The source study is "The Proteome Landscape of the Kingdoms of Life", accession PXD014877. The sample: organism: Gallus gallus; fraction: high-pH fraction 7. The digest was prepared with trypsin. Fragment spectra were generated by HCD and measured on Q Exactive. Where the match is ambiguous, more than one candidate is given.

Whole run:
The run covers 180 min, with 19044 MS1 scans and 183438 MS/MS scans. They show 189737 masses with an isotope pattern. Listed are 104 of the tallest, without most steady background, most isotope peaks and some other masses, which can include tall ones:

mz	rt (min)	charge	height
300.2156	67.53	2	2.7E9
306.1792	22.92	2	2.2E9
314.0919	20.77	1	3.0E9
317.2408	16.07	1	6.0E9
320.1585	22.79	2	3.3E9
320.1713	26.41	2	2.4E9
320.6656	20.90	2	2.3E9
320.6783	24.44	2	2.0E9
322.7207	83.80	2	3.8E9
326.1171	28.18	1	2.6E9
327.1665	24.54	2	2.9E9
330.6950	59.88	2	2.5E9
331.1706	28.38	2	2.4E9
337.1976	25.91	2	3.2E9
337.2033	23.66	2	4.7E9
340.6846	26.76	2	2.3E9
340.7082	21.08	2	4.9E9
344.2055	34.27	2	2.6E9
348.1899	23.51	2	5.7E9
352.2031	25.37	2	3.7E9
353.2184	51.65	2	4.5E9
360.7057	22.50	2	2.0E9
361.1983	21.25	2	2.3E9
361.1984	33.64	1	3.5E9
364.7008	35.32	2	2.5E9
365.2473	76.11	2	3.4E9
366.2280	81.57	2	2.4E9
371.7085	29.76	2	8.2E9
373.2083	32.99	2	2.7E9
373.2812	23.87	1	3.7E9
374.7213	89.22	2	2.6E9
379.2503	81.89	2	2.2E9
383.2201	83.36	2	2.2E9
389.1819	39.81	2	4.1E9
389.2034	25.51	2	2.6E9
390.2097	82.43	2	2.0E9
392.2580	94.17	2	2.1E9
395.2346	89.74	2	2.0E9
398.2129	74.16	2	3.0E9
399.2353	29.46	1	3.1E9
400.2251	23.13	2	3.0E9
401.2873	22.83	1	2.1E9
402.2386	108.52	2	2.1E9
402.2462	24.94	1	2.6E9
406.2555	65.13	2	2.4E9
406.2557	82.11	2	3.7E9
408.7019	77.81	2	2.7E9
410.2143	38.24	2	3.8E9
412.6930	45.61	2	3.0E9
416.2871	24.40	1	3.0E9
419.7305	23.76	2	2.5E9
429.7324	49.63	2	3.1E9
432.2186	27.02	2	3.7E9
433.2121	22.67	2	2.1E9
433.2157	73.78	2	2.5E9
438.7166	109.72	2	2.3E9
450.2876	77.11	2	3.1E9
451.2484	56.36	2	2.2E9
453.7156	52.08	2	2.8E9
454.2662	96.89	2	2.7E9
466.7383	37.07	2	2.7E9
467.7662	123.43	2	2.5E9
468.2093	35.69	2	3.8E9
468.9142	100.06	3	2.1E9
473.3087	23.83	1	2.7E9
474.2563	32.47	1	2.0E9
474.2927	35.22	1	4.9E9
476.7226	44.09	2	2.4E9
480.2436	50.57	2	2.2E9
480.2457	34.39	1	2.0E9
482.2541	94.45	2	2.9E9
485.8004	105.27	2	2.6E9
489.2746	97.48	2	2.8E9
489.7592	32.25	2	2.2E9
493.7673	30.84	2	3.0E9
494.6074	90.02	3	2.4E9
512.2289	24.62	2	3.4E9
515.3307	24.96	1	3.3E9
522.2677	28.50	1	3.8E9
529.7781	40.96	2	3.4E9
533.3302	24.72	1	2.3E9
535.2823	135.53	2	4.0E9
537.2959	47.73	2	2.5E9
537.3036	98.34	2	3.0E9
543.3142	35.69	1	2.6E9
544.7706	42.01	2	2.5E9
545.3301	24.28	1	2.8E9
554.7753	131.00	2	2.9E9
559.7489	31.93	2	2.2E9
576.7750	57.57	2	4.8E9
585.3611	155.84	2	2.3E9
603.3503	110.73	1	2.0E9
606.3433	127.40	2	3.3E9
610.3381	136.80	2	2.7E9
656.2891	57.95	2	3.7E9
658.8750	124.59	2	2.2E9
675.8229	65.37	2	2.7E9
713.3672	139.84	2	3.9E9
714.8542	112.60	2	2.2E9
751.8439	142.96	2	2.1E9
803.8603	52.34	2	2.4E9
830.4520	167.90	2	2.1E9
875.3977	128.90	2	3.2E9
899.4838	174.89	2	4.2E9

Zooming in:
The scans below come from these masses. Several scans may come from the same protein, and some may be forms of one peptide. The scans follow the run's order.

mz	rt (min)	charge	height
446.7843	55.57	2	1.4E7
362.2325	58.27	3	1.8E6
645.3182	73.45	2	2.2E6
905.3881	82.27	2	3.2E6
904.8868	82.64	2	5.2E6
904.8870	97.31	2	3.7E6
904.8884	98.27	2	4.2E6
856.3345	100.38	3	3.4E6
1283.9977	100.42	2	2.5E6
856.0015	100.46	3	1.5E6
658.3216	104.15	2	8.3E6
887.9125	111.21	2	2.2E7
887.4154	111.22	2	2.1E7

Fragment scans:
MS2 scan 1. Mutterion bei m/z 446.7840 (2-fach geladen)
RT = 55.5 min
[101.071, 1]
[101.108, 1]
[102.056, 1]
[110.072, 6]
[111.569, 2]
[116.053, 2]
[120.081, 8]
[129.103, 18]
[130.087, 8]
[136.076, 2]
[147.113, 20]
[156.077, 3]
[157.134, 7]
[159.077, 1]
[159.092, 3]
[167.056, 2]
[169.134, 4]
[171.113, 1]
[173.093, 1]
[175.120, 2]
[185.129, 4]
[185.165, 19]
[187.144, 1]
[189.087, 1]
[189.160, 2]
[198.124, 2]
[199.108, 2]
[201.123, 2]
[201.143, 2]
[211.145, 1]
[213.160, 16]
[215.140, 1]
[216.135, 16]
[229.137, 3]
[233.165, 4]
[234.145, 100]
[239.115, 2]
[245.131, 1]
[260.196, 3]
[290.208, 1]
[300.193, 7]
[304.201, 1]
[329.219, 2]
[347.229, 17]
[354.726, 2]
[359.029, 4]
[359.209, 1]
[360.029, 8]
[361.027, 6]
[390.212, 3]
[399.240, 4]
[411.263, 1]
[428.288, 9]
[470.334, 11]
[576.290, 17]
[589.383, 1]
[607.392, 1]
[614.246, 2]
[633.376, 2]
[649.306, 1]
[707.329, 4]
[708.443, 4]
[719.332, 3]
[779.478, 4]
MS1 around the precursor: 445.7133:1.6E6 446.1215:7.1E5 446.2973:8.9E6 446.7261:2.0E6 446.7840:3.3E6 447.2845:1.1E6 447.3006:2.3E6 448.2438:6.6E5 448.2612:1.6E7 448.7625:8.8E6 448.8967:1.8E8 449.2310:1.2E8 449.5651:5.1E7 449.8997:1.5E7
Assignments:
147.113 → y1
129.103 → y1-H2O
470.334 → y4
130.087 → y1-NH3
157.134 → a2
110.072 → H immonium
708.443 → y6
185.129 → b2
779.478 → y7
260.196 → y2
633.376 → b6
354.726 → y6++
304.201 → y5++
607.392 → y5
101.108 → K immonium
Interpretation: LATHPLLK [0.99]
Source protein: Serum response factor-binding protein 1 (SRFBP1, A0A8V0X7V0)

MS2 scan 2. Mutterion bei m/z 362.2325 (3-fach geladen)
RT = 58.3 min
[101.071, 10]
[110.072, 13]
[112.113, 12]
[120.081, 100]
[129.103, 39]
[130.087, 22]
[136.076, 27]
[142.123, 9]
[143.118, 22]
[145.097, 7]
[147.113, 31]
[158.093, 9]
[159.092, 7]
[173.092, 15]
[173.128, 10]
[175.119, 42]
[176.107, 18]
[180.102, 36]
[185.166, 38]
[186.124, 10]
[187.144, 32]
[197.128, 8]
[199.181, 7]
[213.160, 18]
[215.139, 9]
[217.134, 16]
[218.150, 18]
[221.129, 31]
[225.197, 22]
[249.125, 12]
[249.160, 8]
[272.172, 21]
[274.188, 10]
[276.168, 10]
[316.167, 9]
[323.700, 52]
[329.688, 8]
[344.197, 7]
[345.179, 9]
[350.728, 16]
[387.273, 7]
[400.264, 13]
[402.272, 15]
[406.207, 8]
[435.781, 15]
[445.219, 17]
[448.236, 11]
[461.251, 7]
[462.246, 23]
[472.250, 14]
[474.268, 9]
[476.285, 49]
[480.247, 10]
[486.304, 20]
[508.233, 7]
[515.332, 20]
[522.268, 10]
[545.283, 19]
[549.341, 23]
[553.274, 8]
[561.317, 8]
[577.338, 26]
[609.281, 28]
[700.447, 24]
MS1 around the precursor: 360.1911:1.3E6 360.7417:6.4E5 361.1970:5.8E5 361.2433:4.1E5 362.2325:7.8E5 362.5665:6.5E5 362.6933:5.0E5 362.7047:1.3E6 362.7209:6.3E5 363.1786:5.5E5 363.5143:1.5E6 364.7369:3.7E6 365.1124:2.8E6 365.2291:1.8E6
Assignments:
175.119 → y1
187.144 → a2
700.447 → y5
486.304 → y8++
515.332 → y4
350.728 → y5++
435.781 → y7++
400.264 → y6++
101.071 → Q immonium
274.188 → y2
158.093 → y1-NH3
215.139 → b2
197.128 → b2-H2O
387.273 → y3
Interpretation: LTAVK(+57.02)QIVR [0.90]
Source protein: Serum response factor-binding protein 1 (SRFBP1, A0A8V0X7V0)

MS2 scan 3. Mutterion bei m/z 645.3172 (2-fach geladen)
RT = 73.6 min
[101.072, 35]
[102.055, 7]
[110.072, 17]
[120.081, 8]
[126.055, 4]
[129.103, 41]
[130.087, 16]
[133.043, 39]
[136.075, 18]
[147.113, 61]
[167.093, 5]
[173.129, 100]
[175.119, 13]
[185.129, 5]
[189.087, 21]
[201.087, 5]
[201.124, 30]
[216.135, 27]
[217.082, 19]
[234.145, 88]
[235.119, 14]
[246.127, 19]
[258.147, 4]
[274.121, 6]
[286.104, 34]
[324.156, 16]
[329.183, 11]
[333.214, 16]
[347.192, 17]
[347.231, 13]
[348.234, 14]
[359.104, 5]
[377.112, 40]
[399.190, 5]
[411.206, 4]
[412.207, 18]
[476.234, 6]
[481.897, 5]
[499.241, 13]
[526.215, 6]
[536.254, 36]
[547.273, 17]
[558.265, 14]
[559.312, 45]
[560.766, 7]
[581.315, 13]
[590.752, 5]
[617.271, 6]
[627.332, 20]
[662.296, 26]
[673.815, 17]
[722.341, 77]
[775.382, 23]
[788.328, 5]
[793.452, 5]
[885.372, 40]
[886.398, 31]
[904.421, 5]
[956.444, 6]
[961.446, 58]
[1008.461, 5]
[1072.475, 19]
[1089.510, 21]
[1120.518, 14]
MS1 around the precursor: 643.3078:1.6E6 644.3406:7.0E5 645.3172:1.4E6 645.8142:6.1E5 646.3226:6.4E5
Assignments:
173.129 → a2
147.113 → y1
961.446 → y9
129.103 → y1-H2O
536.254 → y10-H2O++
101.072 → Q immonium
886.398 → y8-H2O
201.124 → b2
662.296 → y6
775.382 → y7
1089.510 → y10
1072.475 → y10-NH3
347.192 → y3
547.273 → y5
130.087 → y1-NH3
329.183 → b3
102.055 → E immonium
476.234 → y4
904.421 → y8
258.147 → y2-H2O
Interpretation: SIQGELDAEAEK [0.99]
Source protein: DCC-interacting protein 13-beta (APPL2, A0A8V0YBR8)

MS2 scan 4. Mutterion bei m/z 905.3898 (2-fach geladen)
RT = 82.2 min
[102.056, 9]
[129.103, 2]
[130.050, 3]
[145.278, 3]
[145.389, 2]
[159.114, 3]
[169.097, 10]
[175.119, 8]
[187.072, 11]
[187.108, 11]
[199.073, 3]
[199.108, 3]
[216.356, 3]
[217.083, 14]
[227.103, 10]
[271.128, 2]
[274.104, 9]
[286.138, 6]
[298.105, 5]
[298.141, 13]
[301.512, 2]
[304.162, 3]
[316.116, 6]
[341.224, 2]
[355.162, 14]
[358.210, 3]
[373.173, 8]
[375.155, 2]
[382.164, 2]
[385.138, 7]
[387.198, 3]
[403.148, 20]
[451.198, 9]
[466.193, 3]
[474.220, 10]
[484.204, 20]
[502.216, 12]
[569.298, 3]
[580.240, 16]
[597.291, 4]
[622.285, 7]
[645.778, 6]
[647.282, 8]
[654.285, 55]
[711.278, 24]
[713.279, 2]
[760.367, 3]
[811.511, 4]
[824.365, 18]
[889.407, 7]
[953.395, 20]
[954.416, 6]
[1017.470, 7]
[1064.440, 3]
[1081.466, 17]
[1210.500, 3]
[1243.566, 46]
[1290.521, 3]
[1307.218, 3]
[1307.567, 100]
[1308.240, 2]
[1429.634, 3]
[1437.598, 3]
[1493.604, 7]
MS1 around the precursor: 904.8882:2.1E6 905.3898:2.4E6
Assignments:
1307.567 → y10
654.285 → y10++
1243.566 → y10-CH4SO
711.278 → y5
484.204 → b5-H2O
403.148 → SEGE internal
824.365 → y6
1081.466 → y8
580.240 → y4
217.083 → SE internal
355.162 → b4-H2O
298.141 → b3-H2O
502.216 → b5
187.072 → EG internal
187.108 → b2
474.220 → a5
227.103 → EP internal
169.097 → b2-H2O
451.198 → y3
274.104 → SEG internal
102.056 → E immonium
647.282 → y5-CH4SO
175.119 → y1
373.173 → b4
889.407 → y7-CH4SO
622.285 → y10-CH4SO++
1017.470 → y8-CH4SO
316.116 → EGE internal
298.105 → EGE-H2O internal
597.291 → PEQEI internal
760.367 → y6-CH4SO
1210.500 → y9
1064.440 → y8-NH3
1429.634 → y12-CH4SO
199.108 → EP-CO internal
304.162 → y2
199.073 → SE-H2O internal
387.198 → y3-CH4SO
159.114 → a2
Interpretation: VSEGEPEQEIMEM(+15.99)ER isolated at M+1 [0.99]
Source protein: Serum response factor-binding protein 1 (SRFBP1, A0A8V0X7V0)

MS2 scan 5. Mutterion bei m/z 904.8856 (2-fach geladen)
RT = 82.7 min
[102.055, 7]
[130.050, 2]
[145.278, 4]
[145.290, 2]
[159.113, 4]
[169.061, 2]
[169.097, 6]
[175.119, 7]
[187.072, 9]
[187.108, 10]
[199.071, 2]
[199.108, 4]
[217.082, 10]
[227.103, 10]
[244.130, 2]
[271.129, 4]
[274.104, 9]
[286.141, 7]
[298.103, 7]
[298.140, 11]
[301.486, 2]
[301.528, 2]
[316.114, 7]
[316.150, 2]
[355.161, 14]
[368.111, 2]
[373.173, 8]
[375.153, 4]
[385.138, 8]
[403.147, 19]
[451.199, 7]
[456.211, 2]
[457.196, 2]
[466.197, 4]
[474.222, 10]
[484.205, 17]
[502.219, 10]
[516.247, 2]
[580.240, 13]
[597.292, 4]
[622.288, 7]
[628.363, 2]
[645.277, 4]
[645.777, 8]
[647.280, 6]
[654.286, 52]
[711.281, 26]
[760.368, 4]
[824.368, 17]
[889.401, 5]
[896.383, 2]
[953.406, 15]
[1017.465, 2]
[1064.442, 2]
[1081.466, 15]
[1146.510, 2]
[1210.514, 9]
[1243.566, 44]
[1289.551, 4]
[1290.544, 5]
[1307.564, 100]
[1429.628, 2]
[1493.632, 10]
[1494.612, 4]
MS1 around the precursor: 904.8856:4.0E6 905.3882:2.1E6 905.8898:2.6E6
Assignments:
1307.564 → y10
654.286 → y10++
1243.566 → y10-CH4SO
711.281 → y5
403.147 → SEGE internal
484.205 → b5-H2O
824.368 → y6
953.406 → y7
1081.466 → y8
355.161 → b4-H2O
580.240 → y4
298.140 → b3-H2O
474.222 → a5
187.108 → b2
502.219 → b5
217.082 → SE internal
1493.632 → y12
227.103 → EP internal
274.104 → SEG internal
1210.514 → y9
187.072 → EG internal
645.777 → y10-NH3++
373.173 → b4
175.119 → y1
451.199 → y3
316.114 → EGE internal
102.055 → E immonium
622.288 → y10-CH4SO++
298.103 → EGE-H2O internal
169.097 → b2-H2O
647.280 → y5-CH4SO
1290.544 → y10-NH3
597.292 → PEQEI internal
199.108 → EP-CO internal
159.113 → a2
645.277 → y10-H2O++
1289.551 → y10-H2O
760.368 → y6-CH4SO
1017.465 → y8-CH4SO
1064.442 → y8-NH3
199.071 → SE-H2O internal
316.150 → b3
896.383 → precursor-NH3++
1146.510 → y9-CH4SO
1429.628 → y12-CH4SO
169.061 → EG-H2O internal
Interpretation: VSEGEPEQEIMEM(+15.99)ER [0.99]
Source protein: Serum response factor-binding protein 1 (SRFBP1, A0A8V0X7V0)

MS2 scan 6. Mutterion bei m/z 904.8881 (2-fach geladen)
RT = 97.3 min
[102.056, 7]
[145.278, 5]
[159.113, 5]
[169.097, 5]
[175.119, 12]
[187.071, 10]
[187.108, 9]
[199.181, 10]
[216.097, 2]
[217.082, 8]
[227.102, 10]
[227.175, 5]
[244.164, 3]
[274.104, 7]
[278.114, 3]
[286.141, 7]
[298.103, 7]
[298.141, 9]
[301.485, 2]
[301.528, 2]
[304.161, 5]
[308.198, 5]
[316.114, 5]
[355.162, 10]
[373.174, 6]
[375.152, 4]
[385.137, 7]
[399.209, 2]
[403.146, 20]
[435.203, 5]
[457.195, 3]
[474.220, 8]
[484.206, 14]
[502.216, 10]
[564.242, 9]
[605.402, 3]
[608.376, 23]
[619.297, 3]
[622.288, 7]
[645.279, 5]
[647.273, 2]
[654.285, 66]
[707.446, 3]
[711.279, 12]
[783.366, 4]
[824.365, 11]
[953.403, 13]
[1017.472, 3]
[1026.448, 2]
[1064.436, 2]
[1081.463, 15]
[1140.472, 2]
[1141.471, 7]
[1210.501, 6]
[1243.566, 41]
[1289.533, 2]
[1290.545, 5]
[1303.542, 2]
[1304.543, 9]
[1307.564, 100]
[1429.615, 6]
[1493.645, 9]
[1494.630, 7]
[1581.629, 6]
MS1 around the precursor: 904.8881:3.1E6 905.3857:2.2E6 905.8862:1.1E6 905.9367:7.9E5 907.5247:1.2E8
Same precursor as scan 5, but 15 min later. A modification may sit on another residue here, which would move the fragments between the two sites. Recurring here: that scan's y5, y6, y7, y8, y9, y10, y10++ and y12.
Assignments:
1307.564 → y10
654.285 → y10++
1243.566 → y10-CH4SO
403.146 → SEGE internal
1081.463 → y8
484.206 → b5-H2O
953.403 → y7
711.279 → y5
175.119 → y1
824.365 → y6
187.071 → EG internal
355.162 → b4-H2O
502.216 → b5
227.102 → EP internal
1493.645 → y12
298.141 → b3-H2O
564.242 → y4
187.108 → b2
474.220 → a5
217.082 → SE internal
622.288 → y10-CH4SO++
298.103 → EGE-H2O internal
274.104 → SEG internal
102.056 → E immonium
1210.501 → y9
373.174 → b4
169.097 → b2-H2O
159.113 → a2
645.279 → y10-H2O++
304.161 → y2
435.203 → y3
316.114 → EGE internal
1290.545 → y10-NH3
1017.472 → y8-CH4SO
1289.533 → y10-H2O
1064.436 → y8-NH3
Interpretation: VSEGEPEQEIM(+15.99)EMER [0.99]
Source protein: Serum response factor-binding protein 1 (SRFBP1, A0A8V0X7V0)

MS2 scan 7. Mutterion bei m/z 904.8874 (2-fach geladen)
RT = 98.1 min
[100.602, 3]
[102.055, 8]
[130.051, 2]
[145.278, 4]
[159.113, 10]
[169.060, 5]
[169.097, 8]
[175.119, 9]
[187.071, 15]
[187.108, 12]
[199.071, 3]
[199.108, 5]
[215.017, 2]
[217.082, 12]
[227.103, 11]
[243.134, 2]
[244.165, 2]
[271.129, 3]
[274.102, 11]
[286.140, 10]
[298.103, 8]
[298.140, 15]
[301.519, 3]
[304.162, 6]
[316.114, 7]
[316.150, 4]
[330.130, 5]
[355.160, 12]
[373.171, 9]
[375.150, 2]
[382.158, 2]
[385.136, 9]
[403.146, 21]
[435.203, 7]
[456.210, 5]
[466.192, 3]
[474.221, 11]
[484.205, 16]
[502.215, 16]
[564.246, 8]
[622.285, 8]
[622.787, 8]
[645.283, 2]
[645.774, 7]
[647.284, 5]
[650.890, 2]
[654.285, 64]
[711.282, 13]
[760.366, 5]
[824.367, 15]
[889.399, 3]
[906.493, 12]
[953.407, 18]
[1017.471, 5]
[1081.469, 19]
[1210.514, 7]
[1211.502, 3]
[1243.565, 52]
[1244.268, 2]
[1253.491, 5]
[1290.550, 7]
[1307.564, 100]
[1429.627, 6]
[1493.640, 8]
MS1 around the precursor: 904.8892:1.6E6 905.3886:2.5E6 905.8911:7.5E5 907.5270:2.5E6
The same precursor as scan 6. The peaks in common include scan 6's y5, y6, y7, y8, y9, y10, y10++ and y12.
Assignments:
1307.564 → y10
654.285 → y10++
1243.565 → y10-CH4SO
403.146 → SEGE internal
1081.469 → y8
953.407 → y7
484.205 → b5-H2O
502.215 → b5
824.367 → y6
298.140 → b3-H2O
187.071 → EG internal
711.282 → y5
355.160 → b4-H2O
217.082 → SE internal
187.108 → b2
274.102 → SEG internal
227.103 → EP internal
474.221 → a5
159.113 → a2
175.119 → y1
373.171 → b4
1493.640 → y12
564.246 → y4
102.055 → E immonium
169.097 → b2-H2O
622.787 → y10-CH4SO++ M+1
298.103 → EGE-H2O internal
622.285 → y10-CH4SO++
435.203 → y3
645.774 → y10-NH3++
316.114 → EGE internal
1210.514 → y9
304.162 → y2
1429.627 → y12-CH4SO
647.284 → y5-CH4SO
169.060 → EG-H2O internal
1017.471 → y8-CH4SO
760.366 → y6-CH4SO
199.108 → EP-CO internal
316.150 → b3
199.071 → SE-H2O internal
645.283 → y10-H2O++
243.134 → EI internal
Interpretation: VSEGEPEQEIM(+15.99)EMER [0.99]
Source protein: Serum response factor-binding protein 1 (SRFBP1, A0A8V0X7V0)

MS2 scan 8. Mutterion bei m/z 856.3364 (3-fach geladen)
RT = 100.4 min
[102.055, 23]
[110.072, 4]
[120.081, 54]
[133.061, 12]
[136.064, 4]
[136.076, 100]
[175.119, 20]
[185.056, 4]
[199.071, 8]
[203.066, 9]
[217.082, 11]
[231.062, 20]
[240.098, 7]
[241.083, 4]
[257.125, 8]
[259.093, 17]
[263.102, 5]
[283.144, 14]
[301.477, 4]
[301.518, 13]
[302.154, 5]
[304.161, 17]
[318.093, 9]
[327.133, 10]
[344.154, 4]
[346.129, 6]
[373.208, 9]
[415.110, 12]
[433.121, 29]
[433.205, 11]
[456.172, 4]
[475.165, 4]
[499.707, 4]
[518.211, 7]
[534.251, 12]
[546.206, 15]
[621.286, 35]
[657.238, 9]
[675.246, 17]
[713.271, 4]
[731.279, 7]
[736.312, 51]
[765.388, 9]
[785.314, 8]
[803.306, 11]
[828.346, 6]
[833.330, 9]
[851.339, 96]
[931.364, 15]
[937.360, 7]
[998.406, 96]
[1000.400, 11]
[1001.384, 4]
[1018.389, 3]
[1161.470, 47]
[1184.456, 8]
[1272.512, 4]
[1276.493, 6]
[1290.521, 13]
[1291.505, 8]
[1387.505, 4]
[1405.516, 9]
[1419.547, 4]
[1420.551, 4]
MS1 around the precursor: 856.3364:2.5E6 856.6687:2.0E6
Assignments:
136.076 → Y immonium
851.339 → y7
998.406 → y8
120.081 → F immonium
736.312 → y6
1161.470 → y9
621.286 → y5
433.121 → b4
102.055 → E immonium
231.062 → b2
175.119 → y1
304.161 → y2
675.246 → b6
259.093 → EE internal
546.206 → b5
931.364 → b8
1290.521 → y10
534.251 → y4
415.110 → b4-H2O
803.306 → b7
217.082 → SE internal
433.205 → y3
833.330 → y7-H2O
318.093 → b3
657.238 → b6-H2O
1405.516 → b12
203.066 → a2
257.125 → QQ internal
199.071 → SE-H2O internal
518.211 → a5
1276.493 → b11
263.102 → FD internal
1420.551 → y11 M+1
241.083 → EE-H2O internal
1419.547 → y11
475.165 → SEEE internal
1387.505 → b12-H2O
1272.512 → y10-H2O
344.154 → QQS internal
499.707 → y8++
1018.389 → b9
Interpretation: DDSDLEQQSEEEYFDDSTEER isolated at M+1 [0.99]
Source protein: Serum response factor-binding protein 1 (SRFBP1, A0A8V0X7V0)

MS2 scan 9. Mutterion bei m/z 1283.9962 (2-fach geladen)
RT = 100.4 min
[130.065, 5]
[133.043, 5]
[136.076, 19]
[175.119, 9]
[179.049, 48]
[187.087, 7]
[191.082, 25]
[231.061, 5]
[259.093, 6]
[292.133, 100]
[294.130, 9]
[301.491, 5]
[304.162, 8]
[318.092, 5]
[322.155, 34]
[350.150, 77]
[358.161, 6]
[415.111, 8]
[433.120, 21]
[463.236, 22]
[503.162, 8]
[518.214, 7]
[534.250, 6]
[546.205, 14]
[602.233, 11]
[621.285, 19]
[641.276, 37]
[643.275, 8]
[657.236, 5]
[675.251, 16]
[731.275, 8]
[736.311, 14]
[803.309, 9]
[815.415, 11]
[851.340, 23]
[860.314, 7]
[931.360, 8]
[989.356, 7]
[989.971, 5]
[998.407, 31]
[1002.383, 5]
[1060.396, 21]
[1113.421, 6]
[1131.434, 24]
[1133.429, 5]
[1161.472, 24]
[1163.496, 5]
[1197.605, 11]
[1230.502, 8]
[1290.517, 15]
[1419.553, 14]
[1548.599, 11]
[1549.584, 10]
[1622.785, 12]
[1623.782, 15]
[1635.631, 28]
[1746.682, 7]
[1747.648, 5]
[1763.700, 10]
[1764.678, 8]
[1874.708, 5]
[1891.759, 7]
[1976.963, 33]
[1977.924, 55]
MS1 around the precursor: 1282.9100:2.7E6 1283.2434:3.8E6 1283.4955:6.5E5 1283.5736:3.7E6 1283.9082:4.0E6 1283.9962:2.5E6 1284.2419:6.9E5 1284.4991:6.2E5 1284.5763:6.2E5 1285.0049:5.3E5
Assignments:
998.407 → y8
1635.631 → y13
1161.472 → y9
851.340 → y7
433.120 → b4
136.076 → Y immonium
621.285 → y5
675.251 → b6
1290.517 → y10
1419.553 → y11
736.311 → y6
546.205 → b5
1548.599 → y12
1763.700 → y14
175.119 → y1
803.309 → b7
415.111 → b4-H2O
931.360 → b8
304.162 → y2
1891.759 → y15
534.250 → y4
358.161 → DLE internal
231.061 → b2
1002.383 → y16-NH3++
318.092 → b3
1874.708 → y15-NH3
657.236 → b6-H2O
Interpretation: DDSDLEQQSEEEYFDDSTEER isolated at M+1 [0.99]
Source protein: Serum response factor-binding protein 1 (SRFBP1, A0A8V0X7V0)

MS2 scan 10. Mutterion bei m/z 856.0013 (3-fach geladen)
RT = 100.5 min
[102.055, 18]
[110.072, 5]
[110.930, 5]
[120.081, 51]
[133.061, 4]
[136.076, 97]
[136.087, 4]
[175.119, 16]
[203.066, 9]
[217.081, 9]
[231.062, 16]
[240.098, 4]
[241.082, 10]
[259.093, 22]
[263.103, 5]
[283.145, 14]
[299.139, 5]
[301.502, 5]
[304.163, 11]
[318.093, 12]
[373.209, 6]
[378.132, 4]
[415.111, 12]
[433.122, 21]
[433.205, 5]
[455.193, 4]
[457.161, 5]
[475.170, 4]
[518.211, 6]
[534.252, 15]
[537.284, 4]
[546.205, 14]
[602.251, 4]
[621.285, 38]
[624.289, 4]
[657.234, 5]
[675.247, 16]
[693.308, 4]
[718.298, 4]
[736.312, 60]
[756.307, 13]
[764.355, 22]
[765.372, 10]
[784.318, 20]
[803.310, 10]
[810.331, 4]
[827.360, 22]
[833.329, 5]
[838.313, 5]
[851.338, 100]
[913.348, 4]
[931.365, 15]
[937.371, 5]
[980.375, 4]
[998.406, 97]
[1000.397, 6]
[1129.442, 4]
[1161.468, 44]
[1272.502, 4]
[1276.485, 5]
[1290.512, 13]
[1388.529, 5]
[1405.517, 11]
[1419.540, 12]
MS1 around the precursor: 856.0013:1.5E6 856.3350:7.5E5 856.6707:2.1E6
Assignments:
851.338 → y7
998.406 → y8
136.076 → Y immonium
736.312 → y6
120.081 → F immonium
1161.468 → y9
621.285 → y5
259.093 → EE internal
433.122 → b4
102.055 → E immonium
675.247 → b6
231.062 → b2
175.119 → y1
534.252 → y4
931.365 → b8
546.205 → b5
1290.512 → y10
318.093 → b3
415.111 → b4-H2O
1405.517 → b12
304.163 → y2
241.082 → EE-H2O internal
803.310 → b7
203.066 → a2
217.081 → SE internal
518.211 → a5
433.205 → y3
263.103 → FD internal
1276.485 → b11
833.329 → y7-H2O
657.234 → b6-H2O
937.371 → y15-H2O++
475.170 → SEEE internal
913.348 → b8-H2O
378.132 → FDD internal
1272.502 → y10-H2O
718.298 → y6-H2O
Interpretation: DDSDLEQQSEEEYFDDSTEER [0.99]
Source protein: Serum response factor-binding protein 1 (SRFBP1, A0A8V0X7V0)

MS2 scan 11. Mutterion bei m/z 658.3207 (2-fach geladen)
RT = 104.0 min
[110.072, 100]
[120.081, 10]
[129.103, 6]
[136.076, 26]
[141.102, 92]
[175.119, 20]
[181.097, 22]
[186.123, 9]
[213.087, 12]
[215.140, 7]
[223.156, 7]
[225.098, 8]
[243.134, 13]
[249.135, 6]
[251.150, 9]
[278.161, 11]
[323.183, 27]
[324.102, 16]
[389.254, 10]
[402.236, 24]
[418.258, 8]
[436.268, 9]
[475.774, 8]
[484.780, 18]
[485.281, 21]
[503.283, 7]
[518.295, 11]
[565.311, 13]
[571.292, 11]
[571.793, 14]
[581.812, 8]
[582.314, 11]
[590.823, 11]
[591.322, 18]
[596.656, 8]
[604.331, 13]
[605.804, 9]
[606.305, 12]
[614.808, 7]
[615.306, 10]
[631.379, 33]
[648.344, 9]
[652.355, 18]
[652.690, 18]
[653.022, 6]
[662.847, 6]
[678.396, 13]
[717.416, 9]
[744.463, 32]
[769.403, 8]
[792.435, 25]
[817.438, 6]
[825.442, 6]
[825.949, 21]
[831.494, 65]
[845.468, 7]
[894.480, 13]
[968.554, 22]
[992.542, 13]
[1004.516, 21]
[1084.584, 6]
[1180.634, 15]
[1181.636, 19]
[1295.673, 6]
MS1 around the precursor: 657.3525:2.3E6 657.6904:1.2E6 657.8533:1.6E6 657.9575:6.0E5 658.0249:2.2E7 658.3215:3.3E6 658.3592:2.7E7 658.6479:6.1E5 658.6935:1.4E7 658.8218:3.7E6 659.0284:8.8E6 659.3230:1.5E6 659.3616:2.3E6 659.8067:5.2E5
Assignments:
136.076 → Y immonium
402.236 → y4
324.102 → b2
604.331 → y6
992.542 → y9
120.081 → F immonium
717.416 → y7
186.123 → y2-H2O
845.468 → y8
503.283 → y5
129.103 → y1-H2O
Interpretation: YC(+57.02)FQITTPTGK [0.90]
Source protein: DCC-interacting protein 13-beta (APPL2, A0A8V0YBR8)

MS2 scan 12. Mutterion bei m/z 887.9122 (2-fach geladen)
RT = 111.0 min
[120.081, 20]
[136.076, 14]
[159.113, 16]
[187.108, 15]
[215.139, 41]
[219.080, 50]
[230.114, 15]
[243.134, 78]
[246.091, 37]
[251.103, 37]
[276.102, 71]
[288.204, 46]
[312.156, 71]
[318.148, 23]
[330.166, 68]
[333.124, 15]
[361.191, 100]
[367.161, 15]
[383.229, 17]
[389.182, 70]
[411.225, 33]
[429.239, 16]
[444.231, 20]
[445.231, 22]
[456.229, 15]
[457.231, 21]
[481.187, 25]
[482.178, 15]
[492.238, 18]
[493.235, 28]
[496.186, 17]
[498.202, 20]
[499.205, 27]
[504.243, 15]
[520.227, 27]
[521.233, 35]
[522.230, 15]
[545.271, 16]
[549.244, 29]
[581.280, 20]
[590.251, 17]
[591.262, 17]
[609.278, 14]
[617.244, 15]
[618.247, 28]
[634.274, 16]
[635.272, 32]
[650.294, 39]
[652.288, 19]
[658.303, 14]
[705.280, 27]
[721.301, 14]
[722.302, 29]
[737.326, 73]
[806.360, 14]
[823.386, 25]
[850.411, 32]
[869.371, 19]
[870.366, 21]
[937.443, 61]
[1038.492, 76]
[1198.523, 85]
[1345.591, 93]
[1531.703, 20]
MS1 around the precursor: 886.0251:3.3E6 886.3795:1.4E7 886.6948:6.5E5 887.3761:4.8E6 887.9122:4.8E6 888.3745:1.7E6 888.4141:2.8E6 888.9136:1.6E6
Assignments:
1345.591 → y11
1198.523 → y10
243.134 → b2
1038.492 → y9
737.326 → y6
312.156 → b3-H2O
330.166 → b3
937.443 → y8
215.139 → a2
650.294 → y5
411.225 → b4-H2O
850.411 → y7
549.244 → y4
1531.703 → y13
120.081 → F immonium
496.186 → FC(+57.02)TS internal
159.113 → SV-CO internal
429.239 → b4
187.108 → SV internal
Interpretation: LESVFC(+57.02)TSLSTC(+57.02)NQK isolated at M+1 [0.99]
Source protein: Serum response factor-binding protein 1 (SRFBP1, A0A8V0X7V0)

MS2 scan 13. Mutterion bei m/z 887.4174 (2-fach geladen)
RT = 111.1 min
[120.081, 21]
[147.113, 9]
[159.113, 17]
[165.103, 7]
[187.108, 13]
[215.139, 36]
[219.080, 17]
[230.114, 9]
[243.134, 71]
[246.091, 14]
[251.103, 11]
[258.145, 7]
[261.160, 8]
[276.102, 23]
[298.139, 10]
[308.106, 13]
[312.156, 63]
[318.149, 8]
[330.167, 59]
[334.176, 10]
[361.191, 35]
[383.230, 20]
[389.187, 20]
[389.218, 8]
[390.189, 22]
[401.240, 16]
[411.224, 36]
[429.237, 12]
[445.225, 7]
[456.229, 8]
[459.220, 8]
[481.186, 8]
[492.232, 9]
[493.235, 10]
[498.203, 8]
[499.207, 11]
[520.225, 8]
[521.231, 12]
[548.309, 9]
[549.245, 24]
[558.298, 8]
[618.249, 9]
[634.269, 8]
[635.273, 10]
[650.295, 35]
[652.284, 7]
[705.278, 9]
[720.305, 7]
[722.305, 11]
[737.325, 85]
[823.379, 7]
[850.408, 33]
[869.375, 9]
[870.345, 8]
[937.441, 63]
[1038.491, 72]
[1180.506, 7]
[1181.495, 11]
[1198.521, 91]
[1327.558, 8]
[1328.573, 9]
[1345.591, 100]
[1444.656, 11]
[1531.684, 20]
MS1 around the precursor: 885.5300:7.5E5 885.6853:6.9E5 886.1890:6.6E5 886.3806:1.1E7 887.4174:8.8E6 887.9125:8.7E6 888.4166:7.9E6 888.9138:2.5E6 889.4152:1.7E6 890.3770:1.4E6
Assignments:
1345.591 → y11
1198.521 → y10
737.325 → y6
1038.491 → y9
243.134 → b2
312.156 → b3-H2O
937.441 → y8
330.167 → b3
411.224 → b4-H2O
215.139 → a2
650.295 → y5
850.408 → y7
549.245 → y4
120.081 → F immonium
1531.684 → y13
159.113 → SV-CO internal
401.240 → a4
308.106 → FC(+57.02) internal
187.108 → SV internal
429.237 → b4
1181.495 → y10-NH3
1444.656 → y12
334.176 → SVF internal
147.113 → y1
1328.573 → y11-NH3
389.218 → y3
558.298 → b5-H2O
1180.506 → y10-H2O
258.145 → y2-NH3
720.305 → y6-NH3
Interpretation: LESVFC(+57.02)TSLSTC(+57.02)NQK [0.90]
Source protein: Serum response factor-binding protein 1 (SRFBP1, A0A8V0X7V0)

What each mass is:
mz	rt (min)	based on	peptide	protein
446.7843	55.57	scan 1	LATHPLLK	SRFBP1
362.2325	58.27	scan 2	LTAVK(+57.02)QIVR	SRFBP1
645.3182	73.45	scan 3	SIQGELDAEAEK	APPL2
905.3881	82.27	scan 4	VSEGEPEQEIMEM(+15.99)ER isolated at M+1	SRFBP1
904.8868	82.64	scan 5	VSEGEPEQEIMEM(+15.99)ER	SRFBP1
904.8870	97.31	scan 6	VSEGEPEQEIM(+15.99)EMER	SRFBP1
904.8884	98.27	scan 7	VSEGEPEQEIM(+15.99)EMER	SRFBP1
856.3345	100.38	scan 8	DDSDLEQQSEEEYFDDSTEER isolated at M+1	SRFBP1
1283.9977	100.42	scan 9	DDSDLEQQSEEEYFDDSTEER isolated at M+1	SRFBP1
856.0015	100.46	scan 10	DDSDLEQQSEEEYFDDSTEER	SRFBP1
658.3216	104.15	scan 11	YC(+57.02)FQITTPTGK	APPL2
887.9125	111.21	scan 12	LESVFC(+57.02)TSLSTC(+57.02)NQK isolated at M+1	SRFBP1
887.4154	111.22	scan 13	LESVFC(+57.02)TSLSTC(+57.02)NQK	SRFBP1

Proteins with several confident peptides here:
- Scans 1, 2, 4, 5, 6, 7, 8, 9, 10, 12 and 13: 5 peptides of Serum response factor-binding protein 1 (SRFBP1, A0A8V0X7V0). These scans cover residues 116-123, 200-214, 250-279 and 353-367 of its 446 residues.
- Scans 3 and 11: 2 peptides of DCC-interacting protein 13-beta (APPL2, A0A8V0YBR8). These scans cover residues 235-246 and 340-350 of its 658 residues.